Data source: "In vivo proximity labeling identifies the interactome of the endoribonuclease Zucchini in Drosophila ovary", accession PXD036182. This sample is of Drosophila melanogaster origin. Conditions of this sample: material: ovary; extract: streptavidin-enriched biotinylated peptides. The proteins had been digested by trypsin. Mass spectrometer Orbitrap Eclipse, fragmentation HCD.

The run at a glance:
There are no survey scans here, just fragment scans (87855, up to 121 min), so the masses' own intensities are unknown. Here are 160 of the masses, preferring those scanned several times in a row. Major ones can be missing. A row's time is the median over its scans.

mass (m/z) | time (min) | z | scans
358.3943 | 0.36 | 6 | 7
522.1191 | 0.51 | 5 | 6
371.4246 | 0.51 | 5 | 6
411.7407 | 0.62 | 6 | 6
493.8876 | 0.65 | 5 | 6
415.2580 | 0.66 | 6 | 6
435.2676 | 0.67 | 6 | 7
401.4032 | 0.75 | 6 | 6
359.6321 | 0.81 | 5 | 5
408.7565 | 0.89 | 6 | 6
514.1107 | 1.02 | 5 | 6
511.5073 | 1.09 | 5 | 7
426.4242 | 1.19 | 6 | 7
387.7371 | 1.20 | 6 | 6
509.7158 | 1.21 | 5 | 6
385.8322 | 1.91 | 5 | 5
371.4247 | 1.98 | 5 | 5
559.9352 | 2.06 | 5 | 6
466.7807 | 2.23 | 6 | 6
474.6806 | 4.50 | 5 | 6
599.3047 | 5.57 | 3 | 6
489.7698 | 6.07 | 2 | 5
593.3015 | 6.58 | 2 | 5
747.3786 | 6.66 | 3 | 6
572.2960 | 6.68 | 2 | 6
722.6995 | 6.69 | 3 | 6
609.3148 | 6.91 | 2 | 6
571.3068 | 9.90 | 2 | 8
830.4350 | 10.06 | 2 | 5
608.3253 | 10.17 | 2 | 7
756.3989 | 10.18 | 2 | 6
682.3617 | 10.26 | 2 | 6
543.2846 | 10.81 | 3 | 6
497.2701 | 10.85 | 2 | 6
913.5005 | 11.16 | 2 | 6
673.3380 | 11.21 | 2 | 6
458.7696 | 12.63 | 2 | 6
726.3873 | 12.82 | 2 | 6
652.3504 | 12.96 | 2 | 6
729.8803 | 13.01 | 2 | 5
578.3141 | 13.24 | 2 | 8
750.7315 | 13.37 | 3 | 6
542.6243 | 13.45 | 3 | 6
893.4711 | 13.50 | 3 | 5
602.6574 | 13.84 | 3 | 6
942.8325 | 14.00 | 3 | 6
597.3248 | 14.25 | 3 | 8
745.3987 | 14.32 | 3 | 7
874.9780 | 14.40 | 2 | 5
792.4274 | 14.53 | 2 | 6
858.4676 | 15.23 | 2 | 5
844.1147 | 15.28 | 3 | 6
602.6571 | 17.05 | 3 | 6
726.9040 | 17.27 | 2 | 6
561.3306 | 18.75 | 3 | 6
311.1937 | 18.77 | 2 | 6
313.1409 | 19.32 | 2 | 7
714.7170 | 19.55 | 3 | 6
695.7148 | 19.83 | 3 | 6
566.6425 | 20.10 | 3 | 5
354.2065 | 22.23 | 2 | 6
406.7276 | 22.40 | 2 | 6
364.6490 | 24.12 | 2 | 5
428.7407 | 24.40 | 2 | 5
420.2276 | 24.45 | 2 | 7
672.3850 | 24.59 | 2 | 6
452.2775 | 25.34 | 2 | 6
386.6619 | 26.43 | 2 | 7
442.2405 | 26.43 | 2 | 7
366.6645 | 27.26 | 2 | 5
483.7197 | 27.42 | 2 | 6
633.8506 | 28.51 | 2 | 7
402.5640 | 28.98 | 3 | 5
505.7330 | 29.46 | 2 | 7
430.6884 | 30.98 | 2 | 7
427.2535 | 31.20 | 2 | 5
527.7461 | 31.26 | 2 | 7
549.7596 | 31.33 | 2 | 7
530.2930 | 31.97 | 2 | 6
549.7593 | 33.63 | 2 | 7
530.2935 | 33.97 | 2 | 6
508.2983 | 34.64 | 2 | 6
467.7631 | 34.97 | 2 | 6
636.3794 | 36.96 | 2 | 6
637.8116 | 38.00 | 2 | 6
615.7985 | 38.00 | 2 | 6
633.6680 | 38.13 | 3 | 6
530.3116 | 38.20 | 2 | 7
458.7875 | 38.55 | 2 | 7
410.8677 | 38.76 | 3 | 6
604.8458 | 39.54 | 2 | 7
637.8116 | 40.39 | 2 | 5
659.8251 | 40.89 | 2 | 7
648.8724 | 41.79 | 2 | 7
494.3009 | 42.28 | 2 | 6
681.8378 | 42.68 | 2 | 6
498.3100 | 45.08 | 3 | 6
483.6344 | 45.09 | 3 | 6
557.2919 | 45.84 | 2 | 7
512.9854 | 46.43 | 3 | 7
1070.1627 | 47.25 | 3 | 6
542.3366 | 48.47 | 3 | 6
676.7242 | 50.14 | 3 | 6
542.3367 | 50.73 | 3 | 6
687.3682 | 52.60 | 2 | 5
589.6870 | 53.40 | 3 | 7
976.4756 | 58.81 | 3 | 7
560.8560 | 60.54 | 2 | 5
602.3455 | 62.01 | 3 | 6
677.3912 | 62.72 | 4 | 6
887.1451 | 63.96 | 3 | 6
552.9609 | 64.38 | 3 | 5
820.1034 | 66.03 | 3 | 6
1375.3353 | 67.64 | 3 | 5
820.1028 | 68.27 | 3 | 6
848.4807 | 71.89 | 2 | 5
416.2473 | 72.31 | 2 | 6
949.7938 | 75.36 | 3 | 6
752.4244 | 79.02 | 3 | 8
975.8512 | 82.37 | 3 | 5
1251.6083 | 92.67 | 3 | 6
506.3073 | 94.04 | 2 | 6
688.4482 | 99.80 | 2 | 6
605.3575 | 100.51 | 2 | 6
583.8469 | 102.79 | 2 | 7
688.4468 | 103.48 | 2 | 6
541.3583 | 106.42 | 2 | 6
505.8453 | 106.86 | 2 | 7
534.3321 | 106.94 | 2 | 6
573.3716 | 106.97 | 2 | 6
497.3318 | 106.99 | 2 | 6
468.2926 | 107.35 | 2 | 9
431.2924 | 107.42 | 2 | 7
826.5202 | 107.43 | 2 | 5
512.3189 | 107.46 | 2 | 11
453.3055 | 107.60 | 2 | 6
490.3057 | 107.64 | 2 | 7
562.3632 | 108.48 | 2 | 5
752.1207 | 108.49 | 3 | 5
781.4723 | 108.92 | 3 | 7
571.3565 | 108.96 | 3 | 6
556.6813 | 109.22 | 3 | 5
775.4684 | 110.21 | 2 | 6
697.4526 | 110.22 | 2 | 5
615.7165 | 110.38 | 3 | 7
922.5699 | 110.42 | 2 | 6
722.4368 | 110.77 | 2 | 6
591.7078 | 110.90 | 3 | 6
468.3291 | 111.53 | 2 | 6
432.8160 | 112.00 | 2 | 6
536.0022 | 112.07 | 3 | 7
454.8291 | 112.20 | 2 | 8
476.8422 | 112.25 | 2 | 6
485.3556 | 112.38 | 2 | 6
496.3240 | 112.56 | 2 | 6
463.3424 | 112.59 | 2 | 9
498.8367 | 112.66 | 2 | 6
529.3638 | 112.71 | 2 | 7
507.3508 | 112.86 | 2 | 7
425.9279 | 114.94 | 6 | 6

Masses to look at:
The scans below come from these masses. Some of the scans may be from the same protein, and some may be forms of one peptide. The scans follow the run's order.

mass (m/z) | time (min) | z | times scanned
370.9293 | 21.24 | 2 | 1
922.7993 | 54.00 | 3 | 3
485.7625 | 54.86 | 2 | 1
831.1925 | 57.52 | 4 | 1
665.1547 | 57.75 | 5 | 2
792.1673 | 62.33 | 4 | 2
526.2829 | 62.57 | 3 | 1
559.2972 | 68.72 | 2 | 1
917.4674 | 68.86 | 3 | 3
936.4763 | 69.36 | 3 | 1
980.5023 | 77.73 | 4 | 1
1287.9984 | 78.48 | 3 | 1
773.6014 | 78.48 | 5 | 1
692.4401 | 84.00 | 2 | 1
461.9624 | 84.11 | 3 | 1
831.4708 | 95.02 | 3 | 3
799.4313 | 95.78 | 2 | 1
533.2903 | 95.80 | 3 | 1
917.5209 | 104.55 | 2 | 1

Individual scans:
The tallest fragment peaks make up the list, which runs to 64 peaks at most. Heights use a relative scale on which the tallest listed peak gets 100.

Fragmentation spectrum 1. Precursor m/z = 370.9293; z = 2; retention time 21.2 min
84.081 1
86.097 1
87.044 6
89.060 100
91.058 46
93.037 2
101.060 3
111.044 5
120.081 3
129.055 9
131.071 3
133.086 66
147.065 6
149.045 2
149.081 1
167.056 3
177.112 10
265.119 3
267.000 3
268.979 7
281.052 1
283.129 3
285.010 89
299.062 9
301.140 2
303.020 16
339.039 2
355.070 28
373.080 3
Match: not identified

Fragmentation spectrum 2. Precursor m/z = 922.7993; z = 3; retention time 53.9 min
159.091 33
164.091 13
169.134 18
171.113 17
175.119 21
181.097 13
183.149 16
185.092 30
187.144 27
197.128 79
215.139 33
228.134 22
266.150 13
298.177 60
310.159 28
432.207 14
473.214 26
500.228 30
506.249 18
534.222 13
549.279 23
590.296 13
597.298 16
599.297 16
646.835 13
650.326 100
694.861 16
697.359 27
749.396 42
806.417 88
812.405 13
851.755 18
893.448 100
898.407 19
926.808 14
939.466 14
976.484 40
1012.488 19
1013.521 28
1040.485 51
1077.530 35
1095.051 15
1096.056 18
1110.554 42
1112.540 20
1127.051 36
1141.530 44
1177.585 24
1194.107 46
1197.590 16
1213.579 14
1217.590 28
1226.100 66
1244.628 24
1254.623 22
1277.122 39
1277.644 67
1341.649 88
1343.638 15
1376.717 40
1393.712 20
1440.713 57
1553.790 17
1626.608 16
Match: LTTPTYGDLNHLVSLTM(ox)SGVTTC(cam)LR
Estimated confidence: secure, 99%
Peak labels:
650.326 → y5+
893.448 → y8+
1341.649 → y12+
806.417 → y7+
197.128 → b2-H2O+
1277.644 → y12-CH4SO+
1226.100 → y22++
298.177 → b3-H2O+
1440.713 → y13+
1040.485 → y9+
1194.107 → y22-CH4SO++
1141.530 → y10+
749.396 → y6+
1376.717 → y13-CH4SO+
976.484 → y9-CH4SO+
1127.051 → y20++
1077.530 → y10-CH4SO+
215.139 → b2+
1217.590 → y22-NH3++
187.144 → a2+
1177.585 → y21++
549.279 → y4+
1254.623 → y11+
228.134 → internal LN
175.119 → y1+
1553.790 → y14+
1095.051 → y20-CH4SO++
1213.579 → b11+
534.222 → internal PTYGD

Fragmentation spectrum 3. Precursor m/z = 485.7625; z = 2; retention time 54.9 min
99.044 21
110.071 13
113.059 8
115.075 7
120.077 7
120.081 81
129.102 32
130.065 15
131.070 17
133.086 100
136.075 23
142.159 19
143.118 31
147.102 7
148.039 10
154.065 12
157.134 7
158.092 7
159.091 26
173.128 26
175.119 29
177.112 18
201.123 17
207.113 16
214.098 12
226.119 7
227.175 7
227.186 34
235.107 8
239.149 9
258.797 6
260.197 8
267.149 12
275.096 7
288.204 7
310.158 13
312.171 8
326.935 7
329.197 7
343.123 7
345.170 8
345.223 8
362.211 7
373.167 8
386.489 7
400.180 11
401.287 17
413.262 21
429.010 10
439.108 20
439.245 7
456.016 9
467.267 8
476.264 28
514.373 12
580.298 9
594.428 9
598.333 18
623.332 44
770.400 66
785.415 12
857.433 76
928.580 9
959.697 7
Match: ISFFMGLR
Estimated confidence: secure, 99%
Peak labels:
120.081 → immonium F
857.433 → y7+
770.400 → y6+
623.332 → y5+
175.119 → y1+
476.264 → y4+
173.128 → a2+
201.123 → b2+
345.223 → y3+
312.171 → y5++
288.204 → y2+
158.092 → y1-NH3+

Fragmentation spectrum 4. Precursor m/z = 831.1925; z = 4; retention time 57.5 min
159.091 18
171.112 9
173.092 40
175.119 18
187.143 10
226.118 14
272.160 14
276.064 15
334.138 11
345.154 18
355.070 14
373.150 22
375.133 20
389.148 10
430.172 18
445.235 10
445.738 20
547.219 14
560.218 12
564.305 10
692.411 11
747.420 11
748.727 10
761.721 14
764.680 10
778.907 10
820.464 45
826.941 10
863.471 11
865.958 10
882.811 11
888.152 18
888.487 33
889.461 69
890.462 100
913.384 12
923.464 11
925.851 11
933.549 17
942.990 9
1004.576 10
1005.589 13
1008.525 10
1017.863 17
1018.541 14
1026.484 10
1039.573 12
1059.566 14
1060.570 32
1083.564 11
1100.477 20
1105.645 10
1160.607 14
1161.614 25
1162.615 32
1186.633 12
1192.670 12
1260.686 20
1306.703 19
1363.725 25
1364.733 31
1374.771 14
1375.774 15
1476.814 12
Match: TAVC(cam)DIPPRGLKMSATFIGNSTAIQELFKR
Estimated confidence: probable, 90%
Peak labels:
820.464 → y6+
173.092 → b2+
888.487 → y24+++ iso1
1162.615 → b11-H2O+
1364.733 → y12+ iso1
1363.725 → y12+
375.133 → internal VC(cam)D
1306.703 → y11+
888.152 → y24+++
175.119 → y1+
933.549 → y7+
547.219 → b5+
272.160 → b3+
1005.589 → y8+ iso1
1192.670 → y10+
1476.814 → y13+
692.411 → y5+
923.464 → b17++
925.851 → y25+++
389.148 → internal C(cam)DI
1008.525 → b19++
1004.576 → y8+
1105.645 → y9+
826.941 → precursor-NH3++++

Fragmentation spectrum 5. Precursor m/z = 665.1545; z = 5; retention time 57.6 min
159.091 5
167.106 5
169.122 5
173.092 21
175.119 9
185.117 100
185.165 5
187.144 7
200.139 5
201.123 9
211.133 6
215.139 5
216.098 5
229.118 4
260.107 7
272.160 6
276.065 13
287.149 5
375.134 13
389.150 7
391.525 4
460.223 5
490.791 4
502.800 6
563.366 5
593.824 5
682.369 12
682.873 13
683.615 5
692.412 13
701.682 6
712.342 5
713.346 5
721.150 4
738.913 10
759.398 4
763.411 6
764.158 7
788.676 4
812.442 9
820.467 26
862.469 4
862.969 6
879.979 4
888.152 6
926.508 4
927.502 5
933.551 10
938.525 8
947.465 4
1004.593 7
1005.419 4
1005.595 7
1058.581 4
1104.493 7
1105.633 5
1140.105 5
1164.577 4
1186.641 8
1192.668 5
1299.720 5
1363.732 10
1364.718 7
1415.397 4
Same neutral mass as scan 4, at another charge and at about the same time. Recurring here: scan 4's y5+, y6+, y7+, y8+, y9+, y10+, y12+ and y24+++.
Match: TAVC(cam)DIPPRGLKMSATFIGNSTAIQELFKR
Estimated confidence: secure, 99%
Peak labels:
820.467 → y6+
173.092 → b2+
682.873 → y12++ iso1
692.412 → y5+
375.134 → internal VC(cam)D
682.369 → y12++
738.913 → y13++
933.551 → y7+
1363.732 → y12+
812.442 → y14++
175.119 → y1+
1005.595 → y8+ iso1
389.150 → internal C(cam)DI
1004.593 → y8+
862.969 → y15++
502.800 → y8++
888.152 → y24+++
272.160 → b3+
1105.633 → y9+
563.366 → y4+
1192.668 → y10+

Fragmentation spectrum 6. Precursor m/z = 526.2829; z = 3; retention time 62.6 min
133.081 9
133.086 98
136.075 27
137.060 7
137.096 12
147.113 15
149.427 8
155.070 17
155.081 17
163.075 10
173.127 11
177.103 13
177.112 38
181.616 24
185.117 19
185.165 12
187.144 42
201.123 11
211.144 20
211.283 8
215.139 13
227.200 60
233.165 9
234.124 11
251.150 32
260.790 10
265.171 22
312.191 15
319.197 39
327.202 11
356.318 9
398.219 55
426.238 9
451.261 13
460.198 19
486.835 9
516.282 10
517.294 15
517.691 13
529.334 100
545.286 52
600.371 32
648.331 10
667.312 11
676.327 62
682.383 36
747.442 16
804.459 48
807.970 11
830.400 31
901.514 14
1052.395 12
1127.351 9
Match: LHFFMPGFAPLTAK
Estimated confidence: secure, 99%
Peak labels:
529.334 → y5+
676.327 → b5+
398.219 → b3+
545.286 → b4+
804.459 → y8+
187.144 → internal LT-CO
319.197 → y3+
600.371 → y6+
251.150 → b2+
830.400 → b7+
265.171 → y5++
211.144 → internal PL
155.081 → internal PG
747.442 → y7+
312.191 → internal PLT
517.294 → a4+
147.113 → y1+
901.514 → y9+
215.139 → internal LT
451.261 → y9++
201.123 → y2-NH3+
648.331 → a5+

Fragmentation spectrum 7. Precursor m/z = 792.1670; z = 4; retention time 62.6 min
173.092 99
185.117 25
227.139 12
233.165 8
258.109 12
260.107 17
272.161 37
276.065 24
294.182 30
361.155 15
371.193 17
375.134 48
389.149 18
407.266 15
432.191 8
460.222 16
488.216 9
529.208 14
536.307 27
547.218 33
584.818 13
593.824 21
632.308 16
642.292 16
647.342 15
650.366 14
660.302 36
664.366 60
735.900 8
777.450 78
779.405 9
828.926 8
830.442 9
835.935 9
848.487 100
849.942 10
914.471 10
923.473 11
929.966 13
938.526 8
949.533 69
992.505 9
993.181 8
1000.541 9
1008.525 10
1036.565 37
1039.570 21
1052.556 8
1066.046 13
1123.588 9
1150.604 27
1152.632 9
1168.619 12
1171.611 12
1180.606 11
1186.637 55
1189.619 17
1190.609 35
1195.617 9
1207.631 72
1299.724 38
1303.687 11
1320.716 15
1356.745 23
Compared with scan 5, this peptide measures about 156.10 Da lighter. Shared peaks include scan 5's b2+ and b3+. Shifted by that mass: that scan's y4+ to 407.266 (y3+ here), y5+ to 536.307 (y4+ here), y6+ to 664.366 (y5+ here), y7+ to 777.450 (y6+ here), y8+ to 848.487 (y7+ here).
Match: TAVC(cam)DIPPRGLKMSATFIGNSTAIQELFK
Estimated confidence: secure, 99%
Peak labels:
848.487 → y7+
173.092 → b2+
777.450 → y6+
1207.631 → y11+
949.533 → y8+
664.366 → y5+
375.134 → internal VC(cam)D
1036.565 → y9+
272.161 → b3+
660.302 → b6+
1190.609 → y11-NH3+
547.218 → b5+
294.182 → y2+
1150.604 → y10+
536.307 → y4+
276.065 → internal C(cam)D
389.149 → internal C(cam)DI
371.193 → internal IQE
1189.619 → y11-H2O+
260.107 → internal VC(cam)
642.292 → b6-H2O+
632.308 → a6+
647.342 → y5-NH3+
1320.716 → y12+
407.266 → y3+
529.208 → b5-H2O+
258.109 → internal QE
1180.606 → b11+
1303.687 → y12-NH3+
923.473 → b17++
914.471 → b17-H2O++
1008.525 → b19++
849.942 → b16++
992.505 → b9-H2O+
488.216 → internal VC(cam)DI
432.191 → b4+

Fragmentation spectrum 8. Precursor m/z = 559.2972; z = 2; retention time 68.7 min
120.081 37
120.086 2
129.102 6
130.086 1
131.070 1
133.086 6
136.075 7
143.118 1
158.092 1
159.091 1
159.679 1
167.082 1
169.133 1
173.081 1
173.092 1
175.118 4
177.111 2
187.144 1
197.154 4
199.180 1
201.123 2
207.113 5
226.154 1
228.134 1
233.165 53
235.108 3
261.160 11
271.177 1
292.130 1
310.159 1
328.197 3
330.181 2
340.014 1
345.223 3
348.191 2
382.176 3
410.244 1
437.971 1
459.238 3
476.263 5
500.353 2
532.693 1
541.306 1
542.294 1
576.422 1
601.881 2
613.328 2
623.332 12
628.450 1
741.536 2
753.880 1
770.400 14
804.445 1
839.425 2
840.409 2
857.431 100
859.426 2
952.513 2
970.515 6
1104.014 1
Against scan 3, the neutral mass is about 147.07 Da heavier. The peaks in common include that scan's y1+, y3+, y4+, y5+, y6+ and y7+. Moved by the same mass: scan 3's b2+ to 348.191 (b3+ here).
Match: FISFFMGLR
Estimated confidence: secure, 99%
Peak labels:
857.431 → y7+
233.165 → a2+
120.081 → immonium F
770.400 → y6+
623.332 → y5+
261.160 → b2+
970.515 → y8+
207.113 → internal SF-CO
476.263 → y4+
175.118 → y1+
235.108 → internal SF
345.223 → y3+
459.238 → y4-NH3+
328.197 → y3-NH3+
382.176 → internal SFF
201.123 → internal IS
330.181 → b3-H2O+
839.425 → y7-H2O+
348.191 → b3+
952.513 → y8-H2O+
840.409 → y7-NH3+
158.092 → y1-NH3+
271.177 → y2-NH3+

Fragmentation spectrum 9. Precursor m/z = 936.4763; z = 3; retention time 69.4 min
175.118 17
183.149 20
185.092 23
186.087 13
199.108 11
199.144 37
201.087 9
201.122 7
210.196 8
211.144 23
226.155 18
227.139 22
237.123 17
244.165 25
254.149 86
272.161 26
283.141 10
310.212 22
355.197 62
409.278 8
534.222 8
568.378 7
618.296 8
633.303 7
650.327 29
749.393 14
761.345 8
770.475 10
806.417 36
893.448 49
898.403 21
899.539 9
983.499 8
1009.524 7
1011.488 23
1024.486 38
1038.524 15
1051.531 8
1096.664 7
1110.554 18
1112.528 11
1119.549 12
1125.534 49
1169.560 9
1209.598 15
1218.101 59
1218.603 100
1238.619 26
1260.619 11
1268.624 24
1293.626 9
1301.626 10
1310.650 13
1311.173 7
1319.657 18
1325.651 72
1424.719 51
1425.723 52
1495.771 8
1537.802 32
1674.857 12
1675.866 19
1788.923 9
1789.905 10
Relative to scan 2, the neutral mass is about 41.03 Da heavier. Shared peaks include that scan's y1+, y5+, y6+, y7+ and y8+.
Match: (cam)-LTTPTYGDLNHLVSLTMSGVTTC(cam)LR
Estimated confidence: favoured, 75%
Peak labels:
1218.603 → y22++ iso1
254.149 → b2-H2O+
1325.651 → y12+
355.197 → b3-H2O+
1218.101 → y22++
1425.723 → y13+ iso1
1424.719 → y13+
1125.534 → y10+
893.448 → y8+
1024.486 → y9+
806.417 → y7+
1537.802 → y14+
650.327 → y5+
272.161 → b2+
1238.619 → y11+
244.165 → a2+
1268.624 → y23++
1675.866 → y15+ iso1
175.118 → y1+
1209.598 → y22-NH3++
749.393 → y6+
1674.857 → y15+
199.108 → internal TP
633.303 → y5-NH3+
201.122 → internal SL

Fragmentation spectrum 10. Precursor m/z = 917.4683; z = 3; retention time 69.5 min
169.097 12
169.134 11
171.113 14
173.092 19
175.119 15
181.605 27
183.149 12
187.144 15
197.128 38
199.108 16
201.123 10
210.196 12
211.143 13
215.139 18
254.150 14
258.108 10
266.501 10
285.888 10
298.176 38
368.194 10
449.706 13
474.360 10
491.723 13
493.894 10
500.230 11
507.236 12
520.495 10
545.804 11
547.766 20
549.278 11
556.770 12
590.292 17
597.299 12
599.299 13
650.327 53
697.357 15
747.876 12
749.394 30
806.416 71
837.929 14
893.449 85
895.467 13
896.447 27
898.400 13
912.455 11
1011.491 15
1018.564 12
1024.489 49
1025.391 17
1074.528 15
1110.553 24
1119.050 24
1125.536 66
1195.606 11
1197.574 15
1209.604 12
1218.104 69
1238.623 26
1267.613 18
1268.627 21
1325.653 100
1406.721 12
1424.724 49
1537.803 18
Compared with scan 2, this peptide measures about 15.99 Da lighter. The peaks in common include that scan's b2+, y1+, y4+, y5+, y6+, y7+ and y8+. Shifted by that mass: scan 2's y9+ to 1024.489, y10+ to 1125.536, y11+ to 1238.623, y12+ to 1325.653, y13+ to 1424.724.
Match: LTTPTYGDLNHLVSLTMSGVTTC(cam)LR
Estimated confidence: secure, 99%
Peak labels:
1325.653 → y12+
893.449 → y8+
806.416 → y7+
1218.104 → y22++
1125.536 → y10+
650.327 → y5+
1024.489 → y9+
1424.724 → y13+
298.176 → b3-H2O+
197.128 → b2-H2O+
749.394 → y6+
1238.623 → y11+
1119.050 → y20++
1268.627 → y23++
1537.803 → y14+
215.139 → b2+
199.108 → internal TP
187.144 → a2+
175.119 → y1+
837.929 → y15++
171.113 → internal TP-CO
1406.721 → y13-H2O+
747.876 → b14-H2O++
549.278 → y4+
201.123 → internal SL

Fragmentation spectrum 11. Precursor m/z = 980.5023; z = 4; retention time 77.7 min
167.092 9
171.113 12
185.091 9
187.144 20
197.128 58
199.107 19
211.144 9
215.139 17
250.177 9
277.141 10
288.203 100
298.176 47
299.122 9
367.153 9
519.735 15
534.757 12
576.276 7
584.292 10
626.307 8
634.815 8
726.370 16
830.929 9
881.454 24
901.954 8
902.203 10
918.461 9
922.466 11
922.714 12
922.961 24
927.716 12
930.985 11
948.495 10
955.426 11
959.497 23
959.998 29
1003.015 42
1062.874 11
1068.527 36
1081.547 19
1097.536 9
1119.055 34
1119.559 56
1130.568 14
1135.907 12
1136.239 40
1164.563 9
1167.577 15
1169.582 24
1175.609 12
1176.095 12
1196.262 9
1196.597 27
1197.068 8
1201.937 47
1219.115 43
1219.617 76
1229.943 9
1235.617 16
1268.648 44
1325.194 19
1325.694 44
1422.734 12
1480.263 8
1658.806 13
Match: LTTPTYGDLNH(cam)LVSLTMSGVTTC(cam)LRFPGQLNADLR
Estimated confidence: favoured, 65%
Not ruled out: LTTPTYGD(cam)LNHLVSLTMSGVTTC(cam)LRFPGQLNADLR - outside chance, 5%
Peak labels (top candidate):
288.203 → y2+
1219.617 → y22++ iso1
197.128 → b2-H2O+
1119.559 → y20++ iso1
298.176 → b3-H2O+
1201.937 → y32+++
1268.648 → y23++
1325.694 → y24++ iso1
1219.115 → y22++
1003.015 → y18++
1136.239 → y30+++ iso1
1068.527 → y19++
1119.055 → y20++
959.998 → y17++ iso1
881.454 → y15++
1169.582 → y31+++
959.497 → y17++
187.144 → a2+
1325.194 → y24++
1081.547 → y29+++
199.107 → internal TP
215.139 → b2+
1235.617 → y33+++
1175.609 → y21++
1135.907 → y30+++
171.113 → internal TP-CO
930.985 → y16++
922.466 → y16-NH3++
948.495 → y25+++
830.929 → y14++

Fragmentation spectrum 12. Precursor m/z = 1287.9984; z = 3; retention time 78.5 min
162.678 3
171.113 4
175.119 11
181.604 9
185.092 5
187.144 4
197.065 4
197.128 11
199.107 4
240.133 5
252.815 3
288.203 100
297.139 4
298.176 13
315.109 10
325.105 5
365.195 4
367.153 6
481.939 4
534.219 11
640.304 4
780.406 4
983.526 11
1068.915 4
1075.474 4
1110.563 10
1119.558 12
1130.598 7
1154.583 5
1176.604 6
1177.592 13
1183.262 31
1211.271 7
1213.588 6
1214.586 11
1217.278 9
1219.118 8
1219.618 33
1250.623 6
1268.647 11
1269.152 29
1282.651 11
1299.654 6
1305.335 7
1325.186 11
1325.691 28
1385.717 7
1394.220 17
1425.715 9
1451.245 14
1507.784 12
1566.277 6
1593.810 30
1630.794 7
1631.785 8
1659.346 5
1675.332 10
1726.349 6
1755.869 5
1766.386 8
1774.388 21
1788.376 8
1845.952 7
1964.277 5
Match: LTTPTYGDLNHLVSLTMSGVTTC(cam)LRFPGQLNADLR
Estimated confidence: uncertain, 60%
Peak labels:
288.203 → y2+
1269.152 → y23++ iso1
1325.691 → y24++ iso1
298.176 → b3-H2O+
1325.186 → y24++
983.526 → y9+
534.219 → internal PTYGD
197.128 → b2-H2O+
175.119 → y1+
1268.647 → y23++
1110.563 → y20-NH3++
1425.715 → b13+
1219.118 → y22++
1130.598 → y10+
1213.588 → b11+
365.195 → internal LNH
780.406 → y13++
187.144 → a2+

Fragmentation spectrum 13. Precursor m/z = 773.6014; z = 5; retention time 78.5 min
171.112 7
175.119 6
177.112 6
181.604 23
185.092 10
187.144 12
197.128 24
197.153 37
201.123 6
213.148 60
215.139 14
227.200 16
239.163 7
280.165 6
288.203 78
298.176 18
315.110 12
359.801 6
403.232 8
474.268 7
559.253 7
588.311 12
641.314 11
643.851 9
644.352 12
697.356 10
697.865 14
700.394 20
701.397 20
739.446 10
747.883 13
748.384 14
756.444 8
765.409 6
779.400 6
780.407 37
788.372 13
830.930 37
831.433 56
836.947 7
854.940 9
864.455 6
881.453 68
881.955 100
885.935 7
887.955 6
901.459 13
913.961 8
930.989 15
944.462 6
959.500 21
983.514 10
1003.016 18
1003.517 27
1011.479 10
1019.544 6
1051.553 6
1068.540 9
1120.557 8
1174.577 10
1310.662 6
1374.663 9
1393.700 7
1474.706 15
Match: LTTPTYGDLNHLVSLTMSGVTTC(cam)LRFPGQLNADLR at M+2
Estimated confidence: secure, 98%
Peak labels:
881.955 → y15++ iso1
288.203 → y2+
881.453 → y15++
831.433 → y14++ iso1
830.930 → y14++
780.407 → y13++
1003.517 → y18++ iso1
197.128 → b2-H2O+
959.500 → y17++
701.397 → y6+
700.394 → y12++
298.176 → b3-H2O+
1003.016 → y18++
930.989 → y16++
215.139 → b2+
748.384 → b14-H2O++ iso1
747.883 → b14-H2O++
187.144 → a2+
588.311 → y5+
644.352 → y11++ iso1
983.514 → y9+
1068.540 → y19++
643.851 → y11++
854.940 → b16-H2O++
403.232 → y3+
474.268 → y4+
944.462 → b9-H2O+
201.123 → internal SL
175.119 → y1+

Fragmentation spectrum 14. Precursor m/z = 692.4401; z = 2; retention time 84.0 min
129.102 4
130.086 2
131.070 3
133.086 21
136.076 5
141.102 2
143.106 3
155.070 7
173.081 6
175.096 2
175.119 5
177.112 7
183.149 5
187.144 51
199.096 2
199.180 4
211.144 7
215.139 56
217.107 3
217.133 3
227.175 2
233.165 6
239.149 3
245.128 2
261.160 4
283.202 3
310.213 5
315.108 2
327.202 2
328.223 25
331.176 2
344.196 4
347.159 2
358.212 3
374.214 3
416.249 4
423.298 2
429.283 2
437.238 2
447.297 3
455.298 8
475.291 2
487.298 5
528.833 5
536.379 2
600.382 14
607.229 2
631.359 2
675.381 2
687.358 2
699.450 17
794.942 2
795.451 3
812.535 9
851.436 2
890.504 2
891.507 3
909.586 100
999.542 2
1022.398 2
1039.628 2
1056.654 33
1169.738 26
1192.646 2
Match: TIIFPLVILAQR
Estimated confidence: secure, 99%
Peak labels:
909.586 → y8+
215.139 → b2+
187.144 → a2+
1056.654 → y9+
1169.738 → y10+
328.223 → b3+
699.450 → y6+
600.382 → y5+
812.535 → y7+
455.298 → y8++
211.144 → internal PL
233.165 → internal IF-CO
310.213 → b3-H2O+
183.149 → internal PL-CO
487.298 → y4+
528.833 → y9++
175.119 → y1+
261.160 → internal IF
199.180 → internal II-CO
374.214 → y3+
358.212 → internal IFP
217.133 → internal FP-CO
447.297 → a4+
227.175 → internal II
245.128 → internal FP
1039.628 → y9-NH3+
423.298 → internal PLVI
475.291 → b4+
536.379 → internal PLVIL

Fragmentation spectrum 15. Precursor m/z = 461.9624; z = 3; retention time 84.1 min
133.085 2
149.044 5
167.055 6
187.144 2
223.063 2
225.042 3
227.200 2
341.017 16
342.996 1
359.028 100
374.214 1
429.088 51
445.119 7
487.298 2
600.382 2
Same neutral mass as scan 14, at another charge and at about the same time. Recurring here: scan 14's y3+, y4+ and y5+.
Match: TIIFPLVILAQR
Estimated confidence: probable, 90%
Peak labels:
600.382 → y5+
487.298 → y4+
187.144 → a2+
374.214 → y3+

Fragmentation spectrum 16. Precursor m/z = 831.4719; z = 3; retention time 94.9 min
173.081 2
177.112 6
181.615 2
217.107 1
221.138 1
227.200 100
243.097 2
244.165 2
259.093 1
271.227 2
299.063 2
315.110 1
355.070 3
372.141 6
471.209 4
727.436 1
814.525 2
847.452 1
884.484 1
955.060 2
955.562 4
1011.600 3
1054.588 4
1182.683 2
Match: (ac)-AEEVIGTVKEVLKGIIENVNAPK
Estimated confidence: probable, 90%
Peak labels:
372.141 → b3+
955.562 → y18++ iso1
471.209 → b4+
1054.588 → y10+
1011.600 → y19++
955.060 → y18++
243.097 → b2+
244.165 → y2+
1182.683 → y11+
884.484 → y8+

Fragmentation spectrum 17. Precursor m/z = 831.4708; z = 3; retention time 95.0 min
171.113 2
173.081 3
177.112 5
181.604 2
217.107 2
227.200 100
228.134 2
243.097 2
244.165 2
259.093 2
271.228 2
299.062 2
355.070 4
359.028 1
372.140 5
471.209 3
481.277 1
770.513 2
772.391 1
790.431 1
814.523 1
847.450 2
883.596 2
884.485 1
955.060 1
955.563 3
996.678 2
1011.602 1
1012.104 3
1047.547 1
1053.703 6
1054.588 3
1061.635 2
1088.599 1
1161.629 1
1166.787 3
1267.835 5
The same precursor as scan 16 and at about the same time. Shared peaks include scan 16's b2+, b3+, b4+, y2+, y8+, y10+, y18++ and y19++.
Match: (ac)-AEEVIGTVKEVLKGIIENVNAPK
Estimated confidence: probable, 90%
Peak labels:
372.140 → b3+
471.209 → b4+
1054.588 → y10+
955.563 → y18++ iso1
244.165 → y2+
243.097 → b2+
1011.602 → y19++
955.060 → y18++
884.485 → y8+

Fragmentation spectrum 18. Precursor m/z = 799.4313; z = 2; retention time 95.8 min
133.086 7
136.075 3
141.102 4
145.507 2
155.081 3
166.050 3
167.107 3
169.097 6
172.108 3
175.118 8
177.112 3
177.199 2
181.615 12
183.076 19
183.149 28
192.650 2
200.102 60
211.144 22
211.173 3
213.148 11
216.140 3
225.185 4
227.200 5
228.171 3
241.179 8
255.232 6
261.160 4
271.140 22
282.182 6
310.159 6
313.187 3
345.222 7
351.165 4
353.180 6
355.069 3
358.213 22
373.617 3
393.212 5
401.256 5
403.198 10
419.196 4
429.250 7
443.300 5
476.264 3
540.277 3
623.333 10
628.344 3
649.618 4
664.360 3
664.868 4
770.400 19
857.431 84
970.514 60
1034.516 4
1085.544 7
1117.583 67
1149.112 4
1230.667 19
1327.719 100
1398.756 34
Relative to scan 8, the neutral mass is about 480.27 Da heavier. The peaks in common include scan 8's y1+, y3+, y4+, y5+, y6+, y7+ and y8+.
Match: AQAPLFISFFMGLR
Estimated confidence: secure, 99%
Peak labels:
1327.719 → y11+
857.431 → y7+
1117.583 → y9+
200.102 → b2+
970.514 → y8+
1398.756 → y12+
183.149 → internal PL-CO
211.144 → internal PL
271.140 → b3+
358.213 → internal PLF
770.400 → y6+
1230.667 → y10+
183.076 → b2-NH3+
623.333 → y5+
175.118 → y1+
345.222 → y3+
429.250 → internal APLF
169.097 → internal AP
282.182 → internal APL
664.868 → y11++ iso1
141.102 → internal AP-CO
261.160 → internal LF
351.165 → b4-NH3+
664.360 → y11++
476.264 → y4+
628.344 → b6+
172.108 → a2+

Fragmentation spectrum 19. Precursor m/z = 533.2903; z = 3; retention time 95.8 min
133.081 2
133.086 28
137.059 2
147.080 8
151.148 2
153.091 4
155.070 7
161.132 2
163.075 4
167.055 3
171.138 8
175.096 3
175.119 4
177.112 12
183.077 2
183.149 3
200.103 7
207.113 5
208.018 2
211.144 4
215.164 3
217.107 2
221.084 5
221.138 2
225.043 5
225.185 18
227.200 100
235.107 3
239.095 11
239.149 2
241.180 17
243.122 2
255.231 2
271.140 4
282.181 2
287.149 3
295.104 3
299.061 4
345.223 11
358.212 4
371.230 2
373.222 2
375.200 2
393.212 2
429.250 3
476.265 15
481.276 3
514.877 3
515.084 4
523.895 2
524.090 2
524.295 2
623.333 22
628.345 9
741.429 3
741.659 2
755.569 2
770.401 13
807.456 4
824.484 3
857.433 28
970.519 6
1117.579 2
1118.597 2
Same neutral mass as scan 18, in a different charge state and at about the same time. The peaks in common include scan 18's y1+, y3+, y4+, y5+, y6+, y7+, y8+ and y9+.
Match: AQAPLFISFFMGLR
Estimated confidence: secure, 99%
Peak labels:
857.433 → y7+
623.333 → y5+
476.265 → y4+
770.401 → y6+
345.223 → y3+
628.345 → b6+
200.103 → b2+
970.519 → y8+
175.119 → y1+
358.212 → internal PLF
271.140 → b3+
429.250 → internal APLF
481.276 → b5+
741.429 → b7+
282.181 → internal APL
183.077 → b2-NH3+
1117.579 → y9+

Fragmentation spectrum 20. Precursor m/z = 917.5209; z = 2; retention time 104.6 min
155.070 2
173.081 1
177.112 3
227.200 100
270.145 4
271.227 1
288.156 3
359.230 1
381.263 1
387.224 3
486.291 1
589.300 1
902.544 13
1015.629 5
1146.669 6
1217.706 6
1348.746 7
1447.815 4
Match: SSLVVMAMLPIIFGSIR
Estimated confidence: probable, 90%
Peak labels:
902.544 → y8+
1348.746 → y12+
1217.706 → y11+
1146.669 → y10+
1015.629 → y9+
1447.815 → y13+
270.145 → b3-H2O+
288.156 → b3+
387.224 → b4+
359.230 → a4+
486.291 → b5+

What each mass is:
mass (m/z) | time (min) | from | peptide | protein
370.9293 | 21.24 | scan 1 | unknown | -
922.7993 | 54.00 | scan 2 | LTTPTYGDLNHLVSLTM(ox)SGVTTC(cam)LR | betaTub56D
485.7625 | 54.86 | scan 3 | ISFFMGLR | OXA1L
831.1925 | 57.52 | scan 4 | TAVC(cam)DIPPRGLKMSATFIGNSTAIQELFKR | betaTub56D (or a close relative)
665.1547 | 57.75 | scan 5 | TAVC(cam)DIPPRGLKMSATFIGNSTAIQELFKR | betaTub56D (or a close relative)
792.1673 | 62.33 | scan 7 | TAVC(cam)DIPPRGLKMSATFIGNSTAIQELFK | betaTub56D (or a close relative)
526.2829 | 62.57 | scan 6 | LHFFMPGFAPLTAK | a variant or close relative of betaTub56D
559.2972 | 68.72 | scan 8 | FISFFMGLR | OXA1L
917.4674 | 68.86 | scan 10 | LTTPTYGDLNHLVSLTMSGVTTC(cam)LR | betaTub56D
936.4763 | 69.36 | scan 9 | (cam)-LTTPTYGDLNHLVSLTMSGVTTC(cam)LR (uncertain) | betaTub56D, if the peptide is right
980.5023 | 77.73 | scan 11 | LTTPTYGDLNH(cam)LVSLTMSGVTTC(cam)LRFPGQLNADLR (uncertain) | betaTub56D, if the peptide is right
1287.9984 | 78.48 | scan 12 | LTTPTYGDLNHLVSLTMSGVTTC(cam)LRFPGQLNADLR (uncertain) | betaTub56D, if the peptide is right
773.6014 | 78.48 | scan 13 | LTTPTYGDLNHLVSLTMSGVTTC(cam)LRFPGQLNADLR at M+2 | betaTub56D
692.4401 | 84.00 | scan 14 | TIIFPLVILAQR | OXA1L
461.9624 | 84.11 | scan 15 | TIIFPLVILAQR | OXA1L
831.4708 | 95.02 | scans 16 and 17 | (ac)-AEEVIGTVKEVLKGIIENVNAPK | spp
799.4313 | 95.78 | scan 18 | AQAPLFISFFMGLR | OXA1L
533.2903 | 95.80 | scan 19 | AQAPLFISFFMGLR | OXA1L
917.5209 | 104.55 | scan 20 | SSLVVMAMLPIIFGSIR | spp

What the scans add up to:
- Scans 2, 4, 5, 6, 7, 10 and 13: 5 peptides of Tubulin beta-1 chain (betaTub56D, Q24560) or of its close relatives. Scans 9, 11 and 12 may belong here too.
- Scans 3, 8, 14, 15, 18 and 19: 4 peptides of BcDNA.GH02220 (OXA1L, Q9Y171). These scans cover residues 165-176 and 234-247 of its 441 residues.
- Scans 16, 17 and 20: 2 peptides of Signal peptide peptidase (spp, A7KX19). These scans cover residues 2-24 and 45-61 of its 389 residues.